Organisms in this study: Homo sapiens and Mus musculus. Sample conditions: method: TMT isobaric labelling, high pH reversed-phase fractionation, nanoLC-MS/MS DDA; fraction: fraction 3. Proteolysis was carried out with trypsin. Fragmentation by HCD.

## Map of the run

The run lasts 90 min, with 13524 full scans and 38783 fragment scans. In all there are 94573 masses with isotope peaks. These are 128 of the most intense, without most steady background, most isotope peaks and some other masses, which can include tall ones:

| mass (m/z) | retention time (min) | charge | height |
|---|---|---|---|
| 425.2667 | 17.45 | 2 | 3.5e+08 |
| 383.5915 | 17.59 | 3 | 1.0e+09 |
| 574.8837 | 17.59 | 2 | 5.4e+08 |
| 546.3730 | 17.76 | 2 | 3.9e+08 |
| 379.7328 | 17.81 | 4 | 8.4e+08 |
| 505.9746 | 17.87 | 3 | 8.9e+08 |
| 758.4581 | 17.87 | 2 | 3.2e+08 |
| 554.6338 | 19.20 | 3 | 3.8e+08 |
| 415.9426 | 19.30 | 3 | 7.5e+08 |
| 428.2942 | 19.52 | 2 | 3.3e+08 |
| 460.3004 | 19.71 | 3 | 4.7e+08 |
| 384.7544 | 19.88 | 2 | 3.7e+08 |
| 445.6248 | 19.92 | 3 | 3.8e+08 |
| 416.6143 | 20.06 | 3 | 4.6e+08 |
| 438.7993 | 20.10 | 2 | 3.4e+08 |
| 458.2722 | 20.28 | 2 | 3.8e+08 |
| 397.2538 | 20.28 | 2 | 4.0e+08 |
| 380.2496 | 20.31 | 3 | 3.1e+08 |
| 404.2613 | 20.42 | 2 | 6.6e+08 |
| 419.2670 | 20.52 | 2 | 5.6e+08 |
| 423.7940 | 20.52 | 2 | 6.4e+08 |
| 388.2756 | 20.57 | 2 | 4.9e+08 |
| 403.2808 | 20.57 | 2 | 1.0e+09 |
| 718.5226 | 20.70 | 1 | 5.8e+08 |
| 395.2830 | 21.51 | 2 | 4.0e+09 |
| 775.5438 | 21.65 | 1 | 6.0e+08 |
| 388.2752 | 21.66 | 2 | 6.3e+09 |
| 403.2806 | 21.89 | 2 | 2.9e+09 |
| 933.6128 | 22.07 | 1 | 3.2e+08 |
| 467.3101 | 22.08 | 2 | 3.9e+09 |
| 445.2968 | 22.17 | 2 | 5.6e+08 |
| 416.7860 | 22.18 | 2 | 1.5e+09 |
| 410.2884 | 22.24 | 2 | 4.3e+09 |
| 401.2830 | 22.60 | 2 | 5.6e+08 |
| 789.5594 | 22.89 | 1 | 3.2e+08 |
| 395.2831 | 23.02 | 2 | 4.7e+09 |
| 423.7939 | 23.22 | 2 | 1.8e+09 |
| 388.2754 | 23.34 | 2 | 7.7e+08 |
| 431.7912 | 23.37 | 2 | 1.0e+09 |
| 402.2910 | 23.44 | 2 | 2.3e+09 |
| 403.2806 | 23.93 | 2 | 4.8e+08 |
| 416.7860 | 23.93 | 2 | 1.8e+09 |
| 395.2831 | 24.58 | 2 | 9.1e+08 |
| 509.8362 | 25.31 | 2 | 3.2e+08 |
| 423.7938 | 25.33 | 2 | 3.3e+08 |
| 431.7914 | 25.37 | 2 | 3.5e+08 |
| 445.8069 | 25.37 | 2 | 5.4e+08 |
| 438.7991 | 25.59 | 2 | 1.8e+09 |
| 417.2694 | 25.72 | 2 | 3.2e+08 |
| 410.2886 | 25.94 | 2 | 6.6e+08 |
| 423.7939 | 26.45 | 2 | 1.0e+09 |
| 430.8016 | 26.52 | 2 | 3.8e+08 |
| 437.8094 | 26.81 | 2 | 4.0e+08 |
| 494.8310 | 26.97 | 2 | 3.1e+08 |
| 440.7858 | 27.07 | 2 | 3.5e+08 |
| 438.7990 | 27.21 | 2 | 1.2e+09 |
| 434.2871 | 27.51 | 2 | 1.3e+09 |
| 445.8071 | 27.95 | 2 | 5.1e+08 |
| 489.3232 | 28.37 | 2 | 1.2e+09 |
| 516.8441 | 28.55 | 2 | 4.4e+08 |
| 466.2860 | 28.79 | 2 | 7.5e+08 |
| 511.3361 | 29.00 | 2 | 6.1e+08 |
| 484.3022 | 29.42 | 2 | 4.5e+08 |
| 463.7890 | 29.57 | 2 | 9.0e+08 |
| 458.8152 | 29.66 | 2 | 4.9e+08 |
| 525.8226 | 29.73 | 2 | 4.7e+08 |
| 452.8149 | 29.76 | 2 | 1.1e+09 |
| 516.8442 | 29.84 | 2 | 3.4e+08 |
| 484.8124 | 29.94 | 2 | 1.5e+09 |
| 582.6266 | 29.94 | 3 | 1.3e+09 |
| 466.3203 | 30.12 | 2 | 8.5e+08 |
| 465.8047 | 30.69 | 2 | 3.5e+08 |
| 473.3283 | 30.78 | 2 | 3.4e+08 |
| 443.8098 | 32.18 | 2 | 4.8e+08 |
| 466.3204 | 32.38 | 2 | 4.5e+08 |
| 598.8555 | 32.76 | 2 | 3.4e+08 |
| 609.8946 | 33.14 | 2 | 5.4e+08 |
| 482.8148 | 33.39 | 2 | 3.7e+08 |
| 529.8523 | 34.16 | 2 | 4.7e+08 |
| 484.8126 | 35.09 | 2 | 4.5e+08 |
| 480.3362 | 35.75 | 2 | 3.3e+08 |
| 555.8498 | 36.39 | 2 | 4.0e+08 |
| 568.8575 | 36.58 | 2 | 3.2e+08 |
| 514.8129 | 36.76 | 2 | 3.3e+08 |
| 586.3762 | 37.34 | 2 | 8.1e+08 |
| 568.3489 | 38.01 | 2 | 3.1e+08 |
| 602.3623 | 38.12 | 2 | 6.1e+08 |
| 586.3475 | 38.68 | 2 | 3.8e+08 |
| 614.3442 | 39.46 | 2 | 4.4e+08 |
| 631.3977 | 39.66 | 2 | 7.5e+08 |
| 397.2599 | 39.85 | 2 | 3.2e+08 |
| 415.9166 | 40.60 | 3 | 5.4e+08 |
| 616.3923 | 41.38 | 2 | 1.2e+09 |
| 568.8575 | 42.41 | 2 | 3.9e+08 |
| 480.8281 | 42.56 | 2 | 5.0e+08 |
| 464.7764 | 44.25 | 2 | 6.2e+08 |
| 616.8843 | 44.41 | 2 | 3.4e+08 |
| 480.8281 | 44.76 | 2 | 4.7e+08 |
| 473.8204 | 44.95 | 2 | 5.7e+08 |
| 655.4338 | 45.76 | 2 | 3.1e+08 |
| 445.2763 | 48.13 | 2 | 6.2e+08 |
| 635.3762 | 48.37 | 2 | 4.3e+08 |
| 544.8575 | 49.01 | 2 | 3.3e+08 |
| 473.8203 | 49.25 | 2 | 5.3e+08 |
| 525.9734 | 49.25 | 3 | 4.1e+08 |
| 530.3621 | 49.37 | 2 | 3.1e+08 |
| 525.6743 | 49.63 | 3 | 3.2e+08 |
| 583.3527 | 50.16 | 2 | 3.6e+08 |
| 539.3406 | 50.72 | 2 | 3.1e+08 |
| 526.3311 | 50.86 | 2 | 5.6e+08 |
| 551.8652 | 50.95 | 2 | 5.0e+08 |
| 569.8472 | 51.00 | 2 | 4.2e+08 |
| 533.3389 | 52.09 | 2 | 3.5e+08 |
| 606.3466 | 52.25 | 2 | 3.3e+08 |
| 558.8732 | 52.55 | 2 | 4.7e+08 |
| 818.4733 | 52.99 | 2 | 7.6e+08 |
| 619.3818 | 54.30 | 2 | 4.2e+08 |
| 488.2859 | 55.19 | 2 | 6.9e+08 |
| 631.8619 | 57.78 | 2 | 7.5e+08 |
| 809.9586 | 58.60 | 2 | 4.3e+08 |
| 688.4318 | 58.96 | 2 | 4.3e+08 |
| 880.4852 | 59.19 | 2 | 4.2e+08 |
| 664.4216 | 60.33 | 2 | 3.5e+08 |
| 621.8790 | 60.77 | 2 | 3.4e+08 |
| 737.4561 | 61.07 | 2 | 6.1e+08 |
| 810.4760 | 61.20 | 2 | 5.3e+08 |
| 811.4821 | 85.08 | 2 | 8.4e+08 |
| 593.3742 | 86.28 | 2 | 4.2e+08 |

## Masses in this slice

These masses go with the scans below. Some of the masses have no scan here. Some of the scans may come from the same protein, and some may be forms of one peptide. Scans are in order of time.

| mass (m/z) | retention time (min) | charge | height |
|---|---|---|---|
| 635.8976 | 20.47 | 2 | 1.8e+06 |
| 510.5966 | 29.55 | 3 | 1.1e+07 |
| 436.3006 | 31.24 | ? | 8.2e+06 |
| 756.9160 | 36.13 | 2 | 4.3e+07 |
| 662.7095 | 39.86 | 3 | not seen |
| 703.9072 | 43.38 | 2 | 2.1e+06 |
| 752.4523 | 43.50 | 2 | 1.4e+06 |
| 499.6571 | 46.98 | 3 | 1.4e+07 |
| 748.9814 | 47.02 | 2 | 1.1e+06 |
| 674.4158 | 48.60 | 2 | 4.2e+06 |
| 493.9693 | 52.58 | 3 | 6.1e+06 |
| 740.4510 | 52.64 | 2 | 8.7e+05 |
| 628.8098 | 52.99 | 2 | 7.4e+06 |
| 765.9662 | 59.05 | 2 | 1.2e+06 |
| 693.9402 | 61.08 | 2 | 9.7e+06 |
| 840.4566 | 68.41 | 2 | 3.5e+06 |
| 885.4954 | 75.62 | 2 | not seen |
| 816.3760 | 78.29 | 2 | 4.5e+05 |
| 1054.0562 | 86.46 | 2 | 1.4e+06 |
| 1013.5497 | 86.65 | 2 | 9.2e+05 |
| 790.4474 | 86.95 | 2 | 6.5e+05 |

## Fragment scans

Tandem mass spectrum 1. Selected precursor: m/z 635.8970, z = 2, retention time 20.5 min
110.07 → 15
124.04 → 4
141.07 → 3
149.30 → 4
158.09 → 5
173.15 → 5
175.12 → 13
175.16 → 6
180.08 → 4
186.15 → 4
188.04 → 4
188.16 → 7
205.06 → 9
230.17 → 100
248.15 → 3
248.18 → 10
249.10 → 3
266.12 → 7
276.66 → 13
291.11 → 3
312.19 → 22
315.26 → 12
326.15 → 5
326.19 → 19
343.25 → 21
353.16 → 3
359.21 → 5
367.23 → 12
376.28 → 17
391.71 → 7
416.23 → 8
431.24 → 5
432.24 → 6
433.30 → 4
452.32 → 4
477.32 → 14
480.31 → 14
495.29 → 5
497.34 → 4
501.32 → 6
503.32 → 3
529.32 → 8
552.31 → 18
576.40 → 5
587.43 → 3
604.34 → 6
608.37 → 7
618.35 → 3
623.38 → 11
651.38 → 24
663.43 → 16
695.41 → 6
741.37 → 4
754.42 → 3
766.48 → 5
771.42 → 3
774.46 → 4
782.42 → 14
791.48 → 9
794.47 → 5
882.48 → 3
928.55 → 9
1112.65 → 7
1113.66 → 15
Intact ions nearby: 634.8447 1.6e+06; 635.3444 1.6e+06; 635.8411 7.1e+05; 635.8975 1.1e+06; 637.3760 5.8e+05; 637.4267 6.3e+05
Call: (+229.16)-LHQSVTK(+229.16)
ID confidence: confident
Alternative assignments: none found
Protein: Conserved oligomeric Golgi complex subunit 5 (Cog5, Q8C0L8)
Fragment matches:
110.07: H immonium
230.17: cleaved tag
315.26: a1
343.25: b1
353.16: HQS internal
376.28: y1
452.32: a2
477.32: y2
480.31: b2
576.40: y3
608.37: b3
663.43: y4
695.41: b4
766.48: a5
774.46: y5-NH3
791.48: y5
794.47: b5
928.55: y6

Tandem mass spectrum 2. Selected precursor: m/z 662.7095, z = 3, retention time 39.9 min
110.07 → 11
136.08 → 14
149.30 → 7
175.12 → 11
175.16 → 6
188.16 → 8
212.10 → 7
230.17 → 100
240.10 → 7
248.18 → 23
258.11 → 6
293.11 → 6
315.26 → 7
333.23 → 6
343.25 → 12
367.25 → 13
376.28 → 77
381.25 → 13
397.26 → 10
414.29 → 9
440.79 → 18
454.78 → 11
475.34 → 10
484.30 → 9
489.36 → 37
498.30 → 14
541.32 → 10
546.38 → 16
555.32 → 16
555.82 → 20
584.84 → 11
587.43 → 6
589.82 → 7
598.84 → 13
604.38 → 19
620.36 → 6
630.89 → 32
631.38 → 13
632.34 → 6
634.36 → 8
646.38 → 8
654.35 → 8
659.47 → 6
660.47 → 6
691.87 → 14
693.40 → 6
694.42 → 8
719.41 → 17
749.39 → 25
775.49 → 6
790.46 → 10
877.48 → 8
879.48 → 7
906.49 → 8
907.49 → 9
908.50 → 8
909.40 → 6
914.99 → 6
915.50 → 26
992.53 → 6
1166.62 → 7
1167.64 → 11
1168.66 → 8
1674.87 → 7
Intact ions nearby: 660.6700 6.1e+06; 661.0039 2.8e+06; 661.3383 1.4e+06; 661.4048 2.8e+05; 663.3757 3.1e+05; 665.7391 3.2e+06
Call: (+229.16)-K(+229.16)SSFSNSADDIK(+229.16)
ID confidence: confident
Alternative assignments: none found
Protein: Chromobox protein homolog 5 (Cbx5, Q61686)
Fragment matches:
230.17: cleaved tag
376.28: y1
381.25: b3^2
454.78: b4^2
489.36: y2
498.30: b5^2
555.32: b6^2
555.82: b6^2 iso1
587.43: b1
598.84: b7^2
604.38: y3
634.36: b8^2
691.87: b9^2
719.41: y4
749.39: b10^2
790.46: y5
877.48: y6

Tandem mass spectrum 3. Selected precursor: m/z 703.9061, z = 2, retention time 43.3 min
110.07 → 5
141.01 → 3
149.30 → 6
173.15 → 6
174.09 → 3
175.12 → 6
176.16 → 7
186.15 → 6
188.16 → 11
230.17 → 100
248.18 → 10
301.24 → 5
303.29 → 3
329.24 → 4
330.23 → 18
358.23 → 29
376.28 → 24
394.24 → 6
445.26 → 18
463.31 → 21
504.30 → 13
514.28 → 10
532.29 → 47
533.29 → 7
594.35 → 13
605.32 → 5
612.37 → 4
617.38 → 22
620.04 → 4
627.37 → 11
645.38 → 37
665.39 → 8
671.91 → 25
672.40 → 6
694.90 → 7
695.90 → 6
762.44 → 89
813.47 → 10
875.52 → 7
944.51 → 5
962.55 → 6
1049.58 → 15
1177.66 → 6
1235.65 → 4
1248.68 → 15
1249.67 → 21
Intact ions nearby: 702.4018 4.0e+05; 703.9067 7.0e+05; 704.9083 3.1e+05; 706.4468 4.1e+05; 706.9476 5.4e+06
Call: (+229.16)-QSSLPAMSK(+229.16)
ID confidence: confident
Alternative assignments: none found
Protein: Protein wntless homolog (Wls, Q6DID7)
Fragment matches:
230.17: cleaved tag
330.23: a1
358.23: b1
376.28: y1
445.26: b2
463.31: y2
504.30: a3
514.28: b3-H2O
532.29: b3
594.35: y3
617.38: a4
627.37: b4-H2O
645.38: b4
665.39: y4
694.90: precursor-H2O^2
762.44: y5
813.47: b6
875.52: y6
944.51: b7
962.55: y7
1049.58: y8

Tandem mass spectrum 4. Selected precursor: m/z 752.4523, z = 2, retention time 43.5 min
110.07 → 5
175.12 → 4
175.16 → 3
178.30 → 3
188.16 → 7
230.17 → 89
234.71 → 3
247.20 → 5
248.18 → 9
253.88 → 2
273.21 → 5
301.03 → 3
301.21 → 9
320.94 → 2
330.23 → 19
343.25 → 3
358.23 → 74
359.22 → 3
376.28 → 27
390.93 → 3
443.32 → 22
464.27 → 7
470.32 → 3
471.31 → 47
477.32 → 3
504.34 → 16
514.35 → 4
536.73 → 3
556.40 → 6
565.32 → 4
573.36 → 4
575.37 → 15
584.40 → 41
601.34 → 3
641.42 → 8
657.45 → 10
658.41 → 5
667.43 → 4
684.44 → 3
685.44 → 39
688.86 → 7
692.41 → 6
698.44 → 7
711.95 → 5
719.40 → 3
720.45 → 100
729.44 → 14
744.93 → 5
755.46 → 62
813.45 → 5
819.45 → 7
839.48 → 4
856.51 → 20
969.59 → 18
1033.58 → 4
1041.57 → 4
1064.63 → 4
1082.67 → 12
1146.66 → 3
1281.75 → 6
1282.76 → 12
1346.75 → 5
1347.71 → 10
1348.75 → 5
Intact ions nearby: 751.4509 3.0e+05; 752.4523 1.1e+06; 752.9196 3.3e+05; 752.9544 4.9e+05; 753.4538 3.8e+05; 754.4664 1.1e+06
Call: (+229.16)-QILTPM(+15.99)AQK(+229.16)
ID confidence: confident
Alternative assignments: none found
Protein: Pumilio homolog 3 (Pum3, Q8BKS9)
Fragment matches:
230.17: cleaved tag
330.23: a1
358.23: b1
376.28: y1
443.32: a2
471.31: b2
504.34: y2
556.40: a3
575.37: y3
584.40: b3
657.45: a4
658.41: y4-CH4SO
667.43: b4-H2O
685.44: b4
720.45: precursor-CH4SO^2
755.46: y5-CH4SO
819.45: y5
856.51: y6-CH4SO
969.59: y7-CH4SO
1033.58: y7
1064.63: b8-CH4SO

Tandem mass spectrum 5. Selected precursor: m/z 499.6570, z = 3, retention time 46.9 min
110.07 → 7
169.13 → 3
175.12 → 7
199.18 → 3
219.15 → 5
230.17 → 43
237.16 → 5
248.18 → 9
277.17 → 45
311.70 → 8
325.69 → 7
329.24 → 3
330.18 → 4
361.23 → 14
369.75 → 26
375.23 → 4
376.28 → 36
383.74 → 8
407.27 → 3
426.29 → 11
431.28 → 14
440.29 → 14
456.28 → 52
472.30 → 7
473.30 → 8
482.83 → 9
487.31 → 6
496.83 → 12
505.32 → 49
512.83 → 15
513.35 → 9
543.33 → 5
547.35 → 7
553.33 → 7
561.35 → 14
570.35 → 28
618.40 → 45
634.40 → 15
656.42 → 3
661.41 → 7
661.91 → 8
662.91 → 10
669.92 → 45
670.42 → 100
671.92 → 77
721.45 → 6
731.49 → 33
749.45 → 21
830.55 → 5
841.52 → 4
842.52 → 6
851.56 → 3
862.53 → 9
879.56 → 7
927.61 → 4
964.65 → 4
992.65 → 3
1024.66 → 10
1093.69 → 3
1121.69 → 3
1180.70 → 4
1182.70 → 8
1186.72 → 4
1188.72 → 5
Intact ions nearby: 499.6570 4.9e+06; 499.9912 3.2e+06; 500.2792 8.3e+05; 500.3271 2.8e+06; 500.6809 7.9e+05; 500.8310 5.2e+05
Call: (+229.16)-SRPPVLLEK(+229.16)
ID confidence: confident
Alternative assignments: none found
Protein: Protein wntless homolog (Wls, Q6DID7)
Fragment matches:
230.17: cleaved tag
237.16: b2^2
277.17: b3-NH3^2
325.69: b4-NH3^2
375.23: b5-NH3^2
376.28: y1
383.74: b5^2
407.27: y5-NH3^2
431.28: b6-H2O^2
440.29: b6^2
456.28: b2-NH3
473.30: b2
487.31: y2-H2O
496.83: b7^2
505.32: y2
512.83: y7^2
553.33: b3-NH3
561.35: b8^2
570.35: b3
618.40: y3
731.49: y4
749.45: b5-NH3
830.55: y5
851.56: a6
862.53: b6-NH3
879.56: b6
927.61: y6
964.65: a7
992.65: b7
1024.66: y7
1093.69: a8
1121.69: b8

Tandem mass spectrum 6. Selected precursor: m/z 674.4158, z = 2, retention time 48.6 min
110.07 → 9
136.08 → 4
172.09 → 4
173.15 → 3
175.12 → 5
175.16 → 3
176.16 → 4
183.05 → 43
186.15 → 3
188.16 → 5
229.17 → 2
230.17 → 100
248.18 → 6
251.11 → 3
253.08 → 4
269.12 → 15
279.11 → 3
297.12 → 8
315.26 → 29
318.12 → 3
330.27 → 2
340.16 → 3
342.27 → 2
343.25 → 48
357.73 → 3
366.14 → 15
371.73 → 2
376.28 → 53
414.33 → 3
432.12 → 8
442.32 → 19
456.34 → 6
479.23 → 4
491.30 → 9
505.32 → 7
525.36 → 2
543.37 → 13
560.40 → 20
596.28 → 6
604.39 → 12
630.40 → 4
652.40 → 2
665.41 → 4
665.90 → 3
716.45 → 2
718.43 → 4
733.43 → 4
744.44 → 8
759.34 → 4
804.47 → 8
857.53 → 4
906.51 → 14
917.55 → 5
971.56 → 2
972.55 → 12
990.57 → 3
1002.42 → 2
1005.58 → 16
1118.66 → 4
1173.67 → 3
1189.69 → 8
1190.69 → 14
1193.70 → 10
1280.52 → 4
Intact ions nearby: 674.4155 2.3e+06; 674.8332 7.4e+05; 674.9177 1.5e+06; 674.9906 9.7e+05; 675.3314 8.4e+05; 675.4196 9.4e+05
Call: (+229.16)-IVTSNLDK(+229.16)
ID confidence: confident
Alternative assignments: none found
Protein: Transmembrane protein 214 (Tmem214, Q8BM55)
Fragment matches:
230.17: cleaved tag
315.26: a1
343.25: b1
376.28: y1
414.33: a2
442.32: b2
491.30: y2
525.36: b3-H2O
543.37: b3
604.39: y3
630.40: b4
665.41: precursor-H2O^2
665.90: precursor-NH3^2
716.45: a5
718.43: y4
744.44: b5
857.53: b6
906.51: y6
972.55: b7
1005.58: y7

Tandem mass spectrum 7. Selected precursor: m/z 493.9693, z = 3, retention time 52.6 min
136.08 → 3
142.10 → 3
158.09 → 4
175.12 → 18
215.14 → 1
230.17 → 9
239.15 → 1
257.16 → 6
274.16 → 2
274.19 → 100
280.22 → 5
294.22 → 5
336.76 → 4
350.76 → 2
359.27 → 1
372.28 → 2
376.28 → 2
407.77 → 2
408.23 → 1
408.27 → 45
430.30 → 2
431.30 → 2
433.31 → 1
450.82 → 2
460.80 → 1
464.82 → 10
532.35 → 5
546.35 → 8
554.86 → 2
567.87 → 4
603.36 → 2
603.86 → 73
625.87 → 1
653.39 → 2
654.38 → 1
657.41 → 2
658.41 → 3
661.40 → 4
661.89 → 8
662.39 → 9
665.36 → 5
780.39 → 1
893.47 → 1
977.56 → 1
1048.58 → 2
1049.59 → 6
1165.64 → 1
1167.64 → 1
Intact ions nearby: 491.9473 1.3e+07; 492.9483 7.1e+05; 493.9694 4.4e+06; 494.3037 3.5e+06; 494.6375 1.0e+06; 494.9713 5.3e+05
Call: (+229.16)-K(+229.16)IDLYDVR
ID confidence: confident
Alternative assignments: none found
Protein: Voltage-dependent calcium channel subunit alpha-2/delta-2 (Cacna2d2, Q6PHS9) (or a close relative)
Fragment matches:
136.08: Y immonium
158.09: y1-NH3
175.12: y1
230.17: cleaved tag
257.16: y2-NH3
274.19: y2
294.22: b1^2
350.76: b2^2
408.27: b3^2
464.82: b4^2
546.35: b5^2
603.86: b6^2
665.36: y5
780.39: y6
893.47: y7

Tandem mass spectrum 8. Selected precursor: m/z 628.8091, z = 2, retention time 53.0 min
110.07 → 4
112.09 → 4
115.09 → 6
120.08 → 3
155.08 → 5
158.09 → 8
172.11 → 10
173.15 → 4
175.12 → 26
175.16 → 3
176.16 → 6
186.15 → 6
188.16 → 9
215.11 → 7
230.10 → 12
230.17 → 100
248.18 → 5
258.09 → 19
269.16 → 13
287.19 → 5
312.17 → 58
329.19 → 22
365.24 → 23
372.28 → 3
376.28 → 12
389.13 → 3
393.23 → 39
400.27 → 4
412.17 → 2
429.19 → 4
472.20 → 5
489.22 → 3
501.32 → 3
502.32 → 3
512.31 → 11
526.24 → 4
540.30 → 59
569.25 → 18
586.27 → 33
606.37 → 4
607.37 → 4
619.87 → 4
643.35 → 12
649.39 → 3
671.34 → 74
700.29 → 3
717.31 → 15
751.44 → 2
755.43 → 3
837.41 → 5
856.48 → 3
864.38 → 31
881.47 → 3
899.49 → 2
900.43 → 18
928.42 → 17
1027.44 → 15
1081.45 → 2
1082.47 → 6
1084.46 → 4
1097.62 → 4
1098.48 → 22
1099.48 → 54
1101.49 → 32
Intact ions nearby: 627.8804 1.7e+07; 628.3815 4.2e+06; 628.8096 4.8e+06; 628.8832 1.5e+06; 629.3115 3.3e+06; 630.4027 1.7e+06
Call: (+229.16)-YFMPC(+57.02)PGR
ID confidence: confident
Alternative assignments: none found
Protein: Hemopexin (HPX, P02790, Homo sapiens)
Fragment matches:
112.09: R-NH3 immonium
120.08: F immonium
155.08: PG internal
158.09: y1-NH3
175.12: y1
215.11: y2-NH3
230.10: PC(+57.02)-CO internal
230.17: cleaved tag
258.09: PC(+57.02) internal
312.17: y3-NH3
329.19: y3
365.24: a1
389.13: MPC(+57.02) internal
393.23: b1
412.17: PC(+57.02)PG internal
472.20: y4-NH3
489.22: y4
512.31: a2
540.30: b2
569.25: y5-NH3
586.27: y5
643.35: a3
671.34: b3
700.29: y6-NH3
717.31: y6
864.38: y7
900.43: a5
928.42: b5

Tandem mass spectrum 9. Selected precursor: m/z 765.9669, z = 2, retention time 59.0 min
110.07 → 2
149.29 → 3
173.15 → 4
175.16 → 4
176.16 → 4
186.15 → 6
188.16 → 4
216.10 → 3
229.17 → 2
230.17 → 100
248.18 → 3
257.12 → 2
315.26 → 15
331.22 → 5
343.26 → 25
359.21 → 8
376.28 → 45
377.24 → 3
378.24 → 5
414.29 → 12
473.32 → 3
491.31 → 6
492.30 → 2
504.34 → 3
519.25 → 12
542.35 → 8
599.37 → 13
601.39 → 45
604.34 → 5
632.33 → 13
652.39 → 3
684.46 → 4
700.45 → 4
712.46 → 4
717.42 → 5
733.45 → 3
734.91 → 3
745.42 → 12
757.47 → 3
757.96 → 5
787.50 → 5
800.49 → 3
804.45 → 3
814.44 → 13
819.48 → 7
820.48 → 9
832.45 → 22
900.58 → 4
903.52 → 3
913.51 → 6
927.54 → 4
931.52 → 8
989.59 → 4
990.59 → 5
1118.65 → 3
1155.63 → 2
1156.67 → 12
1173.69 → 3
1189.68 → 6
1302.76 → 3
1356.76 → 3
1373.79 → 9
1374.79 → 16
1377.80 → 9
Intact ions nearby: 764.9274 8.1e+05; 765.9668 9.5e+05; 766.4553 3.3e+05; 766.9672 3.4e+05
Call: (+229.16)-LAQGISQLDK(+229.16)
ID confidence: confident
Alternative assignments: none found
Protein: Conserved oligomeric Golgi complex subunit 5 (Cog5, Q8C0L8)
Fragment matches:
230.17: cleaved tag
257.12: AQG internal
315.26: a1
343.26: b1
376.28: y1
414.29: b2
542.35: b3
599.37: b4
684.46: a5
712.46: b5
819.48: y5
989.59: y7

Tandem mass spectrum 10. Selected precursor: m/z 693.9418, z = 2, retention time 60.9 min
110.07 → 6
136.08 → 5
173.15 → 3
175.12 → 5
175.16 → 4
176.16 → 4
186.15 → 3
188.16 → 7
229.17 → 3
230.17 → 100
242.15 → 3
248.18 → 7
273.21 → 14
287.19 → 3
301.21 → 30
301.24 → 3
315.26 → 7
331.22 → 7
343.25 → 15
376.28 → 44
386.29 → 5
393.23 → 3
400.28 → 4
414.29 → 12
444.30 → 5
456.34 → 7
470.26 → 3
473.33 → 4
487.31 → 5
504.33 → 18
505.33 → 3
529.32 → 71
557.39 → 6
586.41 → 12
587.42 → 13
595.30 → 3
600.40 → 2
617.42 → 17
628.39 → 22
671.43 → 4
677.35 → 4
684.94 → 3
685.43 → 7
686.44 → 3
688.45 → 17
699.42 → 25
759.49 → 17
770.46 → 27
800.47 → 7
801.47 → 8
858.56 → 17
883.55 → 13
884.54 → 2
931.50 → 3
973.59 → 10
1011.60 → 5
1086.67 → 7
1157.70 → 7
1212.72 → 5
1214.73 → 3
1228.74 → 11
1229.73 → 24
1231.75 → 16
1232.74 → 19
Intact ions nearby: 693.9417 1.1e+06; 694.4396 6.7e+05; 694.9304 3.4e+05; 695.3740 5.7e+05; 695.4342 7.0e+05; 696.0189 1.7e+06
Call: (+229.16)-ALDVAALQK(+229.16)
ID confidence: confident
Alternative assignments: none found
Protein: Transmembrane protein 214 (Tmem214, Q8BM55)
Fragment matches:
230.17: cleaved tag
242.15: LQ internal
273.21: a1
301.21: b1
376.28: y1
386.29: a2
414.29: b2
487.31: y2-NH3
504.33: y2
529.32: b3
600.40: y3-NH3
617.42: y3
628.39: b4
671.43: y4-NH3
684.94: precursor-H2O^2
685.43: precursor-NH3^2
688.45: y4
699.42: b5
759.49: y5
770.46: b6
858.56: y6
883.55: b7
973.59: y7
1011.60: b8
1086.67: y8

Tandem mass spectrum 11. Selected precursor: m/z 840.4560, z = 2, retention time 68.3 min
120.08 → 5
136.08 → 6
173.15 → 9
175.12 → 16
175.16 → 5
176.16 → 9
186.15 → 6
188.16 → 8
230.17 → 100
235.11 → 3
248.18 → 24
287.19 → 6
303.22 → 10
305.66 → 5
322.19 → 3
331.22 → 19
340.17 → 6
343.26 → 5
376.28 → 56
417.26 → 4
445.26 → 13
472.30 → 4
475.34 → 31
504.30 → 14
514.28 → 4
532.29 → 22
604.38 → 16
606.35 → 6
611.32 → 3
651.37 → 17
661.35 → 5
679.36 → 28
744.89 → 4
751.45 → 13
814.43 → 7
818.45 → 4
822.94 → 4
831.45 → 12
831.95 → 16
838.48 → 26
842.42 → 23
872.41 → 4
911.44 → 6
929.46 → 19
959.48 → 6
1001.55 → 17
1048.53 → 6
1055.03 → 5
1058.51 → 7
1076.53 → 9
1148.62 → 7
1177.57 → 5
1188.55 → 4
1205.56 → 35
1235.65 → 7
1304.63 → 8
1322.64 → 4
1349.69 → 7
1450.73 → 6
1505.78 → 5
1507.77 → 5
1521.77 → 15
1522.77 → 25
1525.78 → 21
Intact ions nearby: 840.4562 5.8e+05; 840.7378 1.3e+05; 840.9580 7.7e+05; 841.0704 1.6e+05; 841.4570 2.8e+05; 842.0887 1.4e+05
Call: (+229.16)-TNSFYSFEVK(+229.16)
ID confidence: confident
Alternative assignments: none found
Protein: Probable glutathione peroxidase 8 (Gpx8, Q9D7B7)
Fragment matches:
120.08: F immonium
136.08: Y immonium
230.17: cleaved tag
235.11: SF internal
303.22: a1
331.22: b1
376.28: y1
417.26: a2
445.26: b2
475.34: y2
504.30: a3
514.28: b3-H2O
532.29: b3
604.38: y3
651.37: a4
661.35: b4-H2O
679.36: b4
751.45: y4
814.43: a5
831.45: precursor-H2O^2
831.95: precursor-NH3^2
838.48: y5
842.42: b5
911.44: b6-H2O
929.46: b6
1001.55: y6
1048.53: a7
1058.51: b7-H2O
1076.53: b7
1148.62: y7
1177.57: a8
1205.56: b8
1235.65: y8
1304.63: b9
1349.69: y9

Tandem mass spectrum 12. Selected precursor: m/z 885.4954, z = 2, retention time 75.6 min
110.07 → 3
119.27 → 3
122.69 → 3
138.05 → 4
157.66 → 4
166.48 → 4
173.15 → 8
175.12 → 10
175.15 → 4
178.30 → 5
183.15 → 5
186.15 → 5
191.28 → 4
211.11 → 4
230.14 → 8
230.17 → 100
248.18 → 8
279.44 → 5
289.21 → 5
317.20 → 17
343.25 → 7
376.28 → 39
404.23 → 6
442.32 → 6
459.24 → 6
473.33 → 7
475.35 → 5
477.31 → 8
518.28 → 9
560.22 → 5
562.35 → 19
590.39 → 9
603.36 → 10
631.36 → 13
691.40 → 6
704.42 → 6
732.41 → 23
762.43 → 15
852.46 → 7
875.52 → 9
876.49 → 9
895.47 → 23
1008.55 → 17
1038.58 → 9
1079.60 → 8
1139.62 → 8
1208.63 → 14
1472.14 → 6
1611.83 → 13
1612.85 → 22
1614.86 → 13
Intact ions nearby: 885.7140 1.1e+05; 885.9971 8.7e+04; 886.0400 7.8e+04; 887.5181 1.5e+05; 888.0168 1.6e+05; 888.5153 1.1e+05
Call: (+229.16)-SSGGLTYIAEWK(+229.16)
ID confidence: confident
Alternative assignments: none found
Protein: Mannosyl-oligosaccharide 1,2-alpha-mannosidase IA (Man1a1, P45700)
Fragment matches:
230.17: cleaved tag
289.21: a1
317.20: b1
376.28: y1
404.23: b2
518.28: b4
562.35: y2
631.36: b5
691.40: y3
732.41: b6
762.43: y4
875.52: y5
876.49: precursor-H2O^2
895.47: b7
1008.55: b8
1038.58: y6
1079.60: b9
1139.62: y7
1208.63: b10

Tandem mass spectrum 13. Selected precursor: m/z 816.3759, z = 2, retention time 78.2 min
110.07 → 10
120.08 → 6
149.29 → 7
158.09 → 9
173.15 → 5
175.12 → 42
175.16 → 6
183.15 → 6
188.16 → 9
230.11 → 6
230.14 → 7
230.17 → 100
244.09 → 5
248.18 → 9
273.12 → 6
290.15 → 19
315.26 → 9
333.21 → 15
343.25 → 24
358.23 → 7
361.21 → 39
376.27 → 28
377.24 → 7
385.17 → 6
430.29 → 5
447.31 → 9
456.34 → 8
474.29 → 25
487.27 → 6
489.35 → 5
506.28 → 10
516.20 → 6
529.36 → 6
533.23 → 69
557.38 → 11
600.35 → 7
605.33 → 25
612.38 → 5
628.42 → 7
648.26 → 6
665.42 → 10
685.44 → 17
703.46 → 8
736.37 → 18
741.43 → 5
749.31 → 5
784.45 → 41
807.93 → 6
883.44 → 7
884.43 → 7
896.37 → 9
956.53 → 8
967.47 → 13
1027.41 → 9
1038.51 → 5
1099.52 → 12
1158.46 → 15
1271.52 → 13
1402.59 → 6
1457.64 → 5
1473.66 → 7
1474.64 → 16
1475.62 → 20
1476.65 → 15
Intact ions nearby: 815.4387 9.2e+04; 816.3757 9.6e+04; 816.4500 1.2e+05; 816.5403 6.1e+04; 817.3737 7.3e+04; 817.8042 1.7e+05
Call: (+229.16)-MIMMFTDGGEDR
ID confidence: confident
Alternative assignments: none found
Protein: Voltage-dependent calcium channel subunit alpha-2/delta-2 (Cacna2d2, Q6PHS9)
Fragment matches:
120.08: F immonium
158.09: y1-NH3
175.12: y1
230.17: cleaved tag
244.09: GGE internal
273.12: y2-NH3
290.15: y2
333.21: a1
361.21: b1
474.29: b2
516.20: y5-NH3
533.23: y5
605.33: b3
648.26: y6
736.37: b4
749.31: y7
883.44: b5
896.37: y8
1027.41: y9
1099.52: b7
1158.46: y10
1271.52: y11
1457.64: b11

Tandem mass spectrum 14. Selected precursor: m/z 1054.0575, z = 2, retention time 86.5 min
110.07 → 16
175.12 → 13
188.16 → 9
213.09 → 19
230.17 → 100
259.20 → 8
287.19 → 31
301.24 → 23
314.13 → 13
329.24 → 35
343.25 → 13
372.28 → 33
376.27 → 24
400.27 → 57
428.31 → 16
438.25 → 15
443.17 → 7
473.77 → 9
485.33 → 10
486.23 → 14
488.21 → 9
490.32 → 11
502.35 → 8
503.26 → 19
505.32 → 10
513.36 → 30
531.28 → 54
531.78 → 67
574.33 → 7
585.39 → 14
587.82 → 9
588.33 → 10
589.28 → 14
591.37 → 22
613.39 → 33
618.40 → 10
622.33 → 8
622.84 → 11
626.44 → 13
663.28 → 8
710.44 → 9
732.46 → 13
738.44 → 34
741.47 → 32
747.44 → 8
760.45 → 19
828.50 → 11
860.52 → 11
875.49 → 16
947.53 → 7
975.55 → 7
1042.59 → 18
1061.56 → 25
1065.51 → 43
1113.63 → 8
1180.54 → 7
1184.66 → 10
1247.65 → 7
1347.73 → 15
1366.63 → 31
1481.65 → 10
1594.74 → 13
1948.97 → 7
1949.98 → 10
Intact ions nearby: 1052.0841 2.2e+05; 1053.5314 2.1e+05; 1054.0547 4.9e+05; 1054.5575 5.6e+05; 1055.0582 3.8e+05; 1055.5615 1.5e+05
Call: (+229.16)-GIILDSVDAAFIC(+57.02)PGSSR
ID confidence: confident
Alternative assignments: none found
Protein: Hemopexin (HPX, P02790, Homo sapiens)
Fragment matches:
175.12: y1
230.17: cleaved tag
259.20: a1
287.19: b1
372.28: a2
400.27: b2
486.23: y5-NH3
503.26: y5
513.36: b3
626.44: b4
663.28: y6
741.47: b5
828.50: b6
1042.59: b8
1065.51: y10
1113.63: b9
1180.54: y11
1184.66: b10
1366.63: y13
1481.65: y14
1594.74: y15

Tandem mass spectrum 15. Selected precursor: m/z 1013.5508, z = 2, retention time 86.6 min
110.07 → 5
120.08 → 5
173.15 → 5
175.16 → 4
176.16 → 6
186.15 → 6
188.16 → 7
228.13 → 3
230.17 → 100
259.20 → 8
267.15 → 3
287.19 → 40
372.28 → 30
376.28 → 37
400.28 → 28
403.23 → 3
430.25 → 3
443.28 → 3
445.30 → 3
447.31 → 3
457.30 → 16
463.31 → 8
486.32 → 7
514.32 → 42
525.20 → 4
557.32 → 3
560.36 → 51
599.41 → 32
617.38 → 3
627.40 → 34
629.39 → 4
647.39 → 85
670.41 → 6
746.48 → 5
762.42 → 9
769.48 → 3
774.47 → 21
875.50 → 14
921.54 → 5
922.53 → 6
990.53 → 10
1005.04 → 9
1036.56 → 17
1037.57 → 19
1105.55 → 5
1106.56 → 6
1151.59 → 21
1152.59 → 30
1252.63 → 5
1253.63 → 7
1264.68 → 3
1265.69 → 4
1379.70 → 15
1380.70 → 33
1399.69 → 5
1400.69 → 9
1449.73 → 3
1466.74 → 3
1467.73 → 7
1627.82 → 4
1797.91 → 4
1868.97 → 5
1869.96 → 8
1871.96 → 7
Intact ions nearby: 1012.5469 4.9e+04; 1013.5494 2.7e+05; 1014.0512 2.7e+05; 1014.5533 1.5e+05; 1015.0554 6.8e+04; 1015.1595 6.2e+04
Call: (+229.16)-GIGGIFFDDLDSPSK(+229.16)
ID confidence: confident
Alternative assignments: none found
Protein: Oxygen-dependent coproporphyrinogen-III oxidase, mitochondrial (Cpox, P36552)
Fragment matches:
120.08: F immonium
228.13: IGG internal
230.17: cleaved tag
259.20: a1
287.19: b1
372.28: a2
376.28: y1
400.28: b2
445.30: y2-H2O
457.30: b3
463.31: y2
486.32: a4
514.32: b4
525.20: FFDD internal
560.36: y3
599.41: a5
627.40: b5
647.39: y4
746.48: a6
762.42: y5
774.47: b6
875.50: y6
921.54: b7
990.53: y7
1005.04: precursor-NH3^2
1036.56: b8
1037.57: b8 iso1
1105.55: y8
1106.56: y8 iso1
1151.59: b9
1252.63: y9
1253.63: y9 iso1
1264.68: b10
1265.69: b10 iso1
1379.70: b11
1399.69: y10
1400.69: y10 iso1
1466.74: b12

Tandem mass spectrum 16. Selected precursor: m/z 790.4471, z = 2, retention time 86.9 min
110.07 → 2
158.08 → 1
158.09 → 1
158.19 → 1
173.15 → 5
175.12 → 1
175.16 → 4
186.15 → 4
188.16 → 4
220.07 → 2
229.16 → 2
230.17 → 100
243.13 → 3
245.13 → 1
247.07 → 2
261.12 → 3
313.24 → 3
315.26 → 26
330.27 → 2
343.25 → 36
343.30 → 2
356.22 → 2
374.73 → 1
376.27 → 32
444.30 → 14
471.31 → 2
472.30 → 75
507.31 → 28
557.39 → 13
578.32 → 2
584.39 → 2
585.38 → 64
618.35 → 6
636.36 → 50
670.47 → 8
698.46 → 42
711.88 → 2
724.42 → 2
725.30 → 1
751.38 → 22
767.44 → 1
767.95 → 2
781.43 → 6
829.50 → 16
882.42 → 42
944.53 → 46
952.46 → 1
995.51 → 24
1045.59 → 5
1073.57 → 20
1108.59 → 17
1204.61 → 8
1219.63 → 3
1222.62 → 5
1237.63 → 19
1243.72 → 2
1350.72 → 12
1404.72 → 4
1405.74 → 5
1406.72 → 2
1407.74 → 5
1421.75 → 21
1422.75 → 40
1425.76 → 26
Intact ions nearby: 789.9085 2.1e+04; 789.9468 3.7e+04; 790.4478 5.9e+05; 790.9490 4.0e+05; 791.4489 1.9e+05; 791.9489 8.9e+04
Call: (+229.16)-LELIMDEMK(+229.16)
ID confidence: confident
Alternative assignments: none found
Protein: Pumilio homolog 3 (Pum3, Q8BKS9)
Fragment matches:
230.17: cleaved tag
243.13: EL internal
245.13: IM internal
247.07: MD internal
315.26: a1
343.25: b1
356.22: ELI internal
376.27: y1
444.30: a2
472.30: b2
507.31: y2
557.39: a3
585.38: b3
618.35: y3-H2O
636.36: y3
670.47: a4
698.46: b4
751.38: y4
781.43: precursor-H2O^2
829.50: b5
882.42: y5
944.53: b6
995.51: y6
1073.57: b7
1108.59: y7
1204.61: b8
1219.63: y8-H2O
1237.63: y8

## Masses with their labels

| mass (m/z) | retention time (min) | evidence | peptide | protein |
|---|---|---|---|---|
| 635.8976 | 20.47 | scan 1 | (+229.16)-LHQSVTK(+229.16) | Cog5 |
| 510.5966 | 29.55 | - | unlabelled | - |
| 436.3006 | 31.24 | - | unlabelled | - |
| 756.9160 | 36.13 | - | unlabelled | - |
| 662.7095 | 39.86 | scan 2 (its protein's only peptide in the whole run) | (+229.16)-K(+229.16)SSFSNSADDIK(+229.16) | Cbx5 (rests on one peptide) |
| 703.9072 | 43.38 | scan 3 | (+229.16)-QSSLPAMSK(+229.16) | Wls |
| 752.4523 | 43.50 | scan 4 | (+229.16)-QILTPM(+15.99)AQK(+229.16) | Pum3 |
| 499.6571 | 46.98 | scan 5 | (+229.16)-SRPPVLLEK(+229.16) | Wls |
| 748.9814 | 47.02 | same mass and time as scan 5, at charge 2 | (+229.16)-SRPPVLLEK(+229.16) | Wls |
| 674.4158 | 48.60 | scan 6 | (+229.16)-IVTSNLDK(+229.16) | Tmem214 |
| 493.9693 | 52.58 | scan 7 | (+229.16)-K(+229.16)IDLYDVR | Cacna2d2 (or a close relative) |
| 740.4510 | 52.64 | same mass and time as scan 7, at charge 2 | (+229.16)-K(+229.16)IDLYDVR | Cacna2d2 (or a close relative) |
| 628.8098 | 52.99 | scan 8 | (+229.16)-YFMPC(+57.02)PGR | HPX |
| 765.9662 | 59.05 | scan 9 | (+229.16)-LAQGISQLDK(+229.16) | Cog5 |
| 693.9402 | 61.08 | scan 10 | (+229.16)-ALDVAALQK(+229.16) | Tmem214 |
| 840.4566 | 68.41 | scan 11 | (+229.16)-TNSFYSFEVK(+229.16) | Gpx8 |
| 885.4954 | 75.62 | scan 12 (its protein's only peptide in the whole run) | (+229.16)-SSGGLTYIAEWK(+229.16) | Man1a1 (rests on one peptide) |
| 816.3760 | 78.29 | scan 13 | (+229.16)-MIMMFTDGGEDR | Cacna2d2 |
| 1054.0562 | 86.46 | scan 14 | (+229.16)-GIILDSVDAAFIC(+57.02)PGSSR | HPX |
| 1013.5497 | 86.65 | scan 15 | (+229.16)-GIGGIFFDDLDSPSK(+229.16) | Cpox |
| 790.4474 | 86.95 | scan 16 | (+229.16)-LELIMDEMK(+229.16) | Pum3 |

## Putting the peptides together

- Scans 1 and 9: 2 peptides of Conserved oligomeric Golgi complex subunit 5 (Cog5, Q8C0L8). These scans cover residues 64-73 and 556-562 of its 829 residues.
- Scans 3 and 5: 2 peptides of Protein wntless homolog (Wls, Q6DID7). These scans cover residues 260-268 and 411-419 of its 541 residues.
- Scans 4 and 16: 2 peptides of Pumilio homolog 3 (Pum3, Q8BKS9). These scans cover residues 301-318 of its 647 residues.
- Scans 6 and 10: 2 peptides of Transmembrane protein 214 (Tmem214, Q8BM55). These scans cover residues 117-125 and 233-240 of its 687 residues.
- Scans 7 and 13: 2 peptides of Voltage-dependent calcium channel subunit alpha-2/delta-2 (Cacna2d2, Q6PHS9). These scans cover residues 273-280 and 398-409 of its 1154 residues. 1 of the peptides could also come from a close relative.
- Scans 8 and 14: 2 peptides of Hemopexin (HPX, P02790, Homo sapiens). These scans cover residues 227-234 and 354-371 of its 462 residues.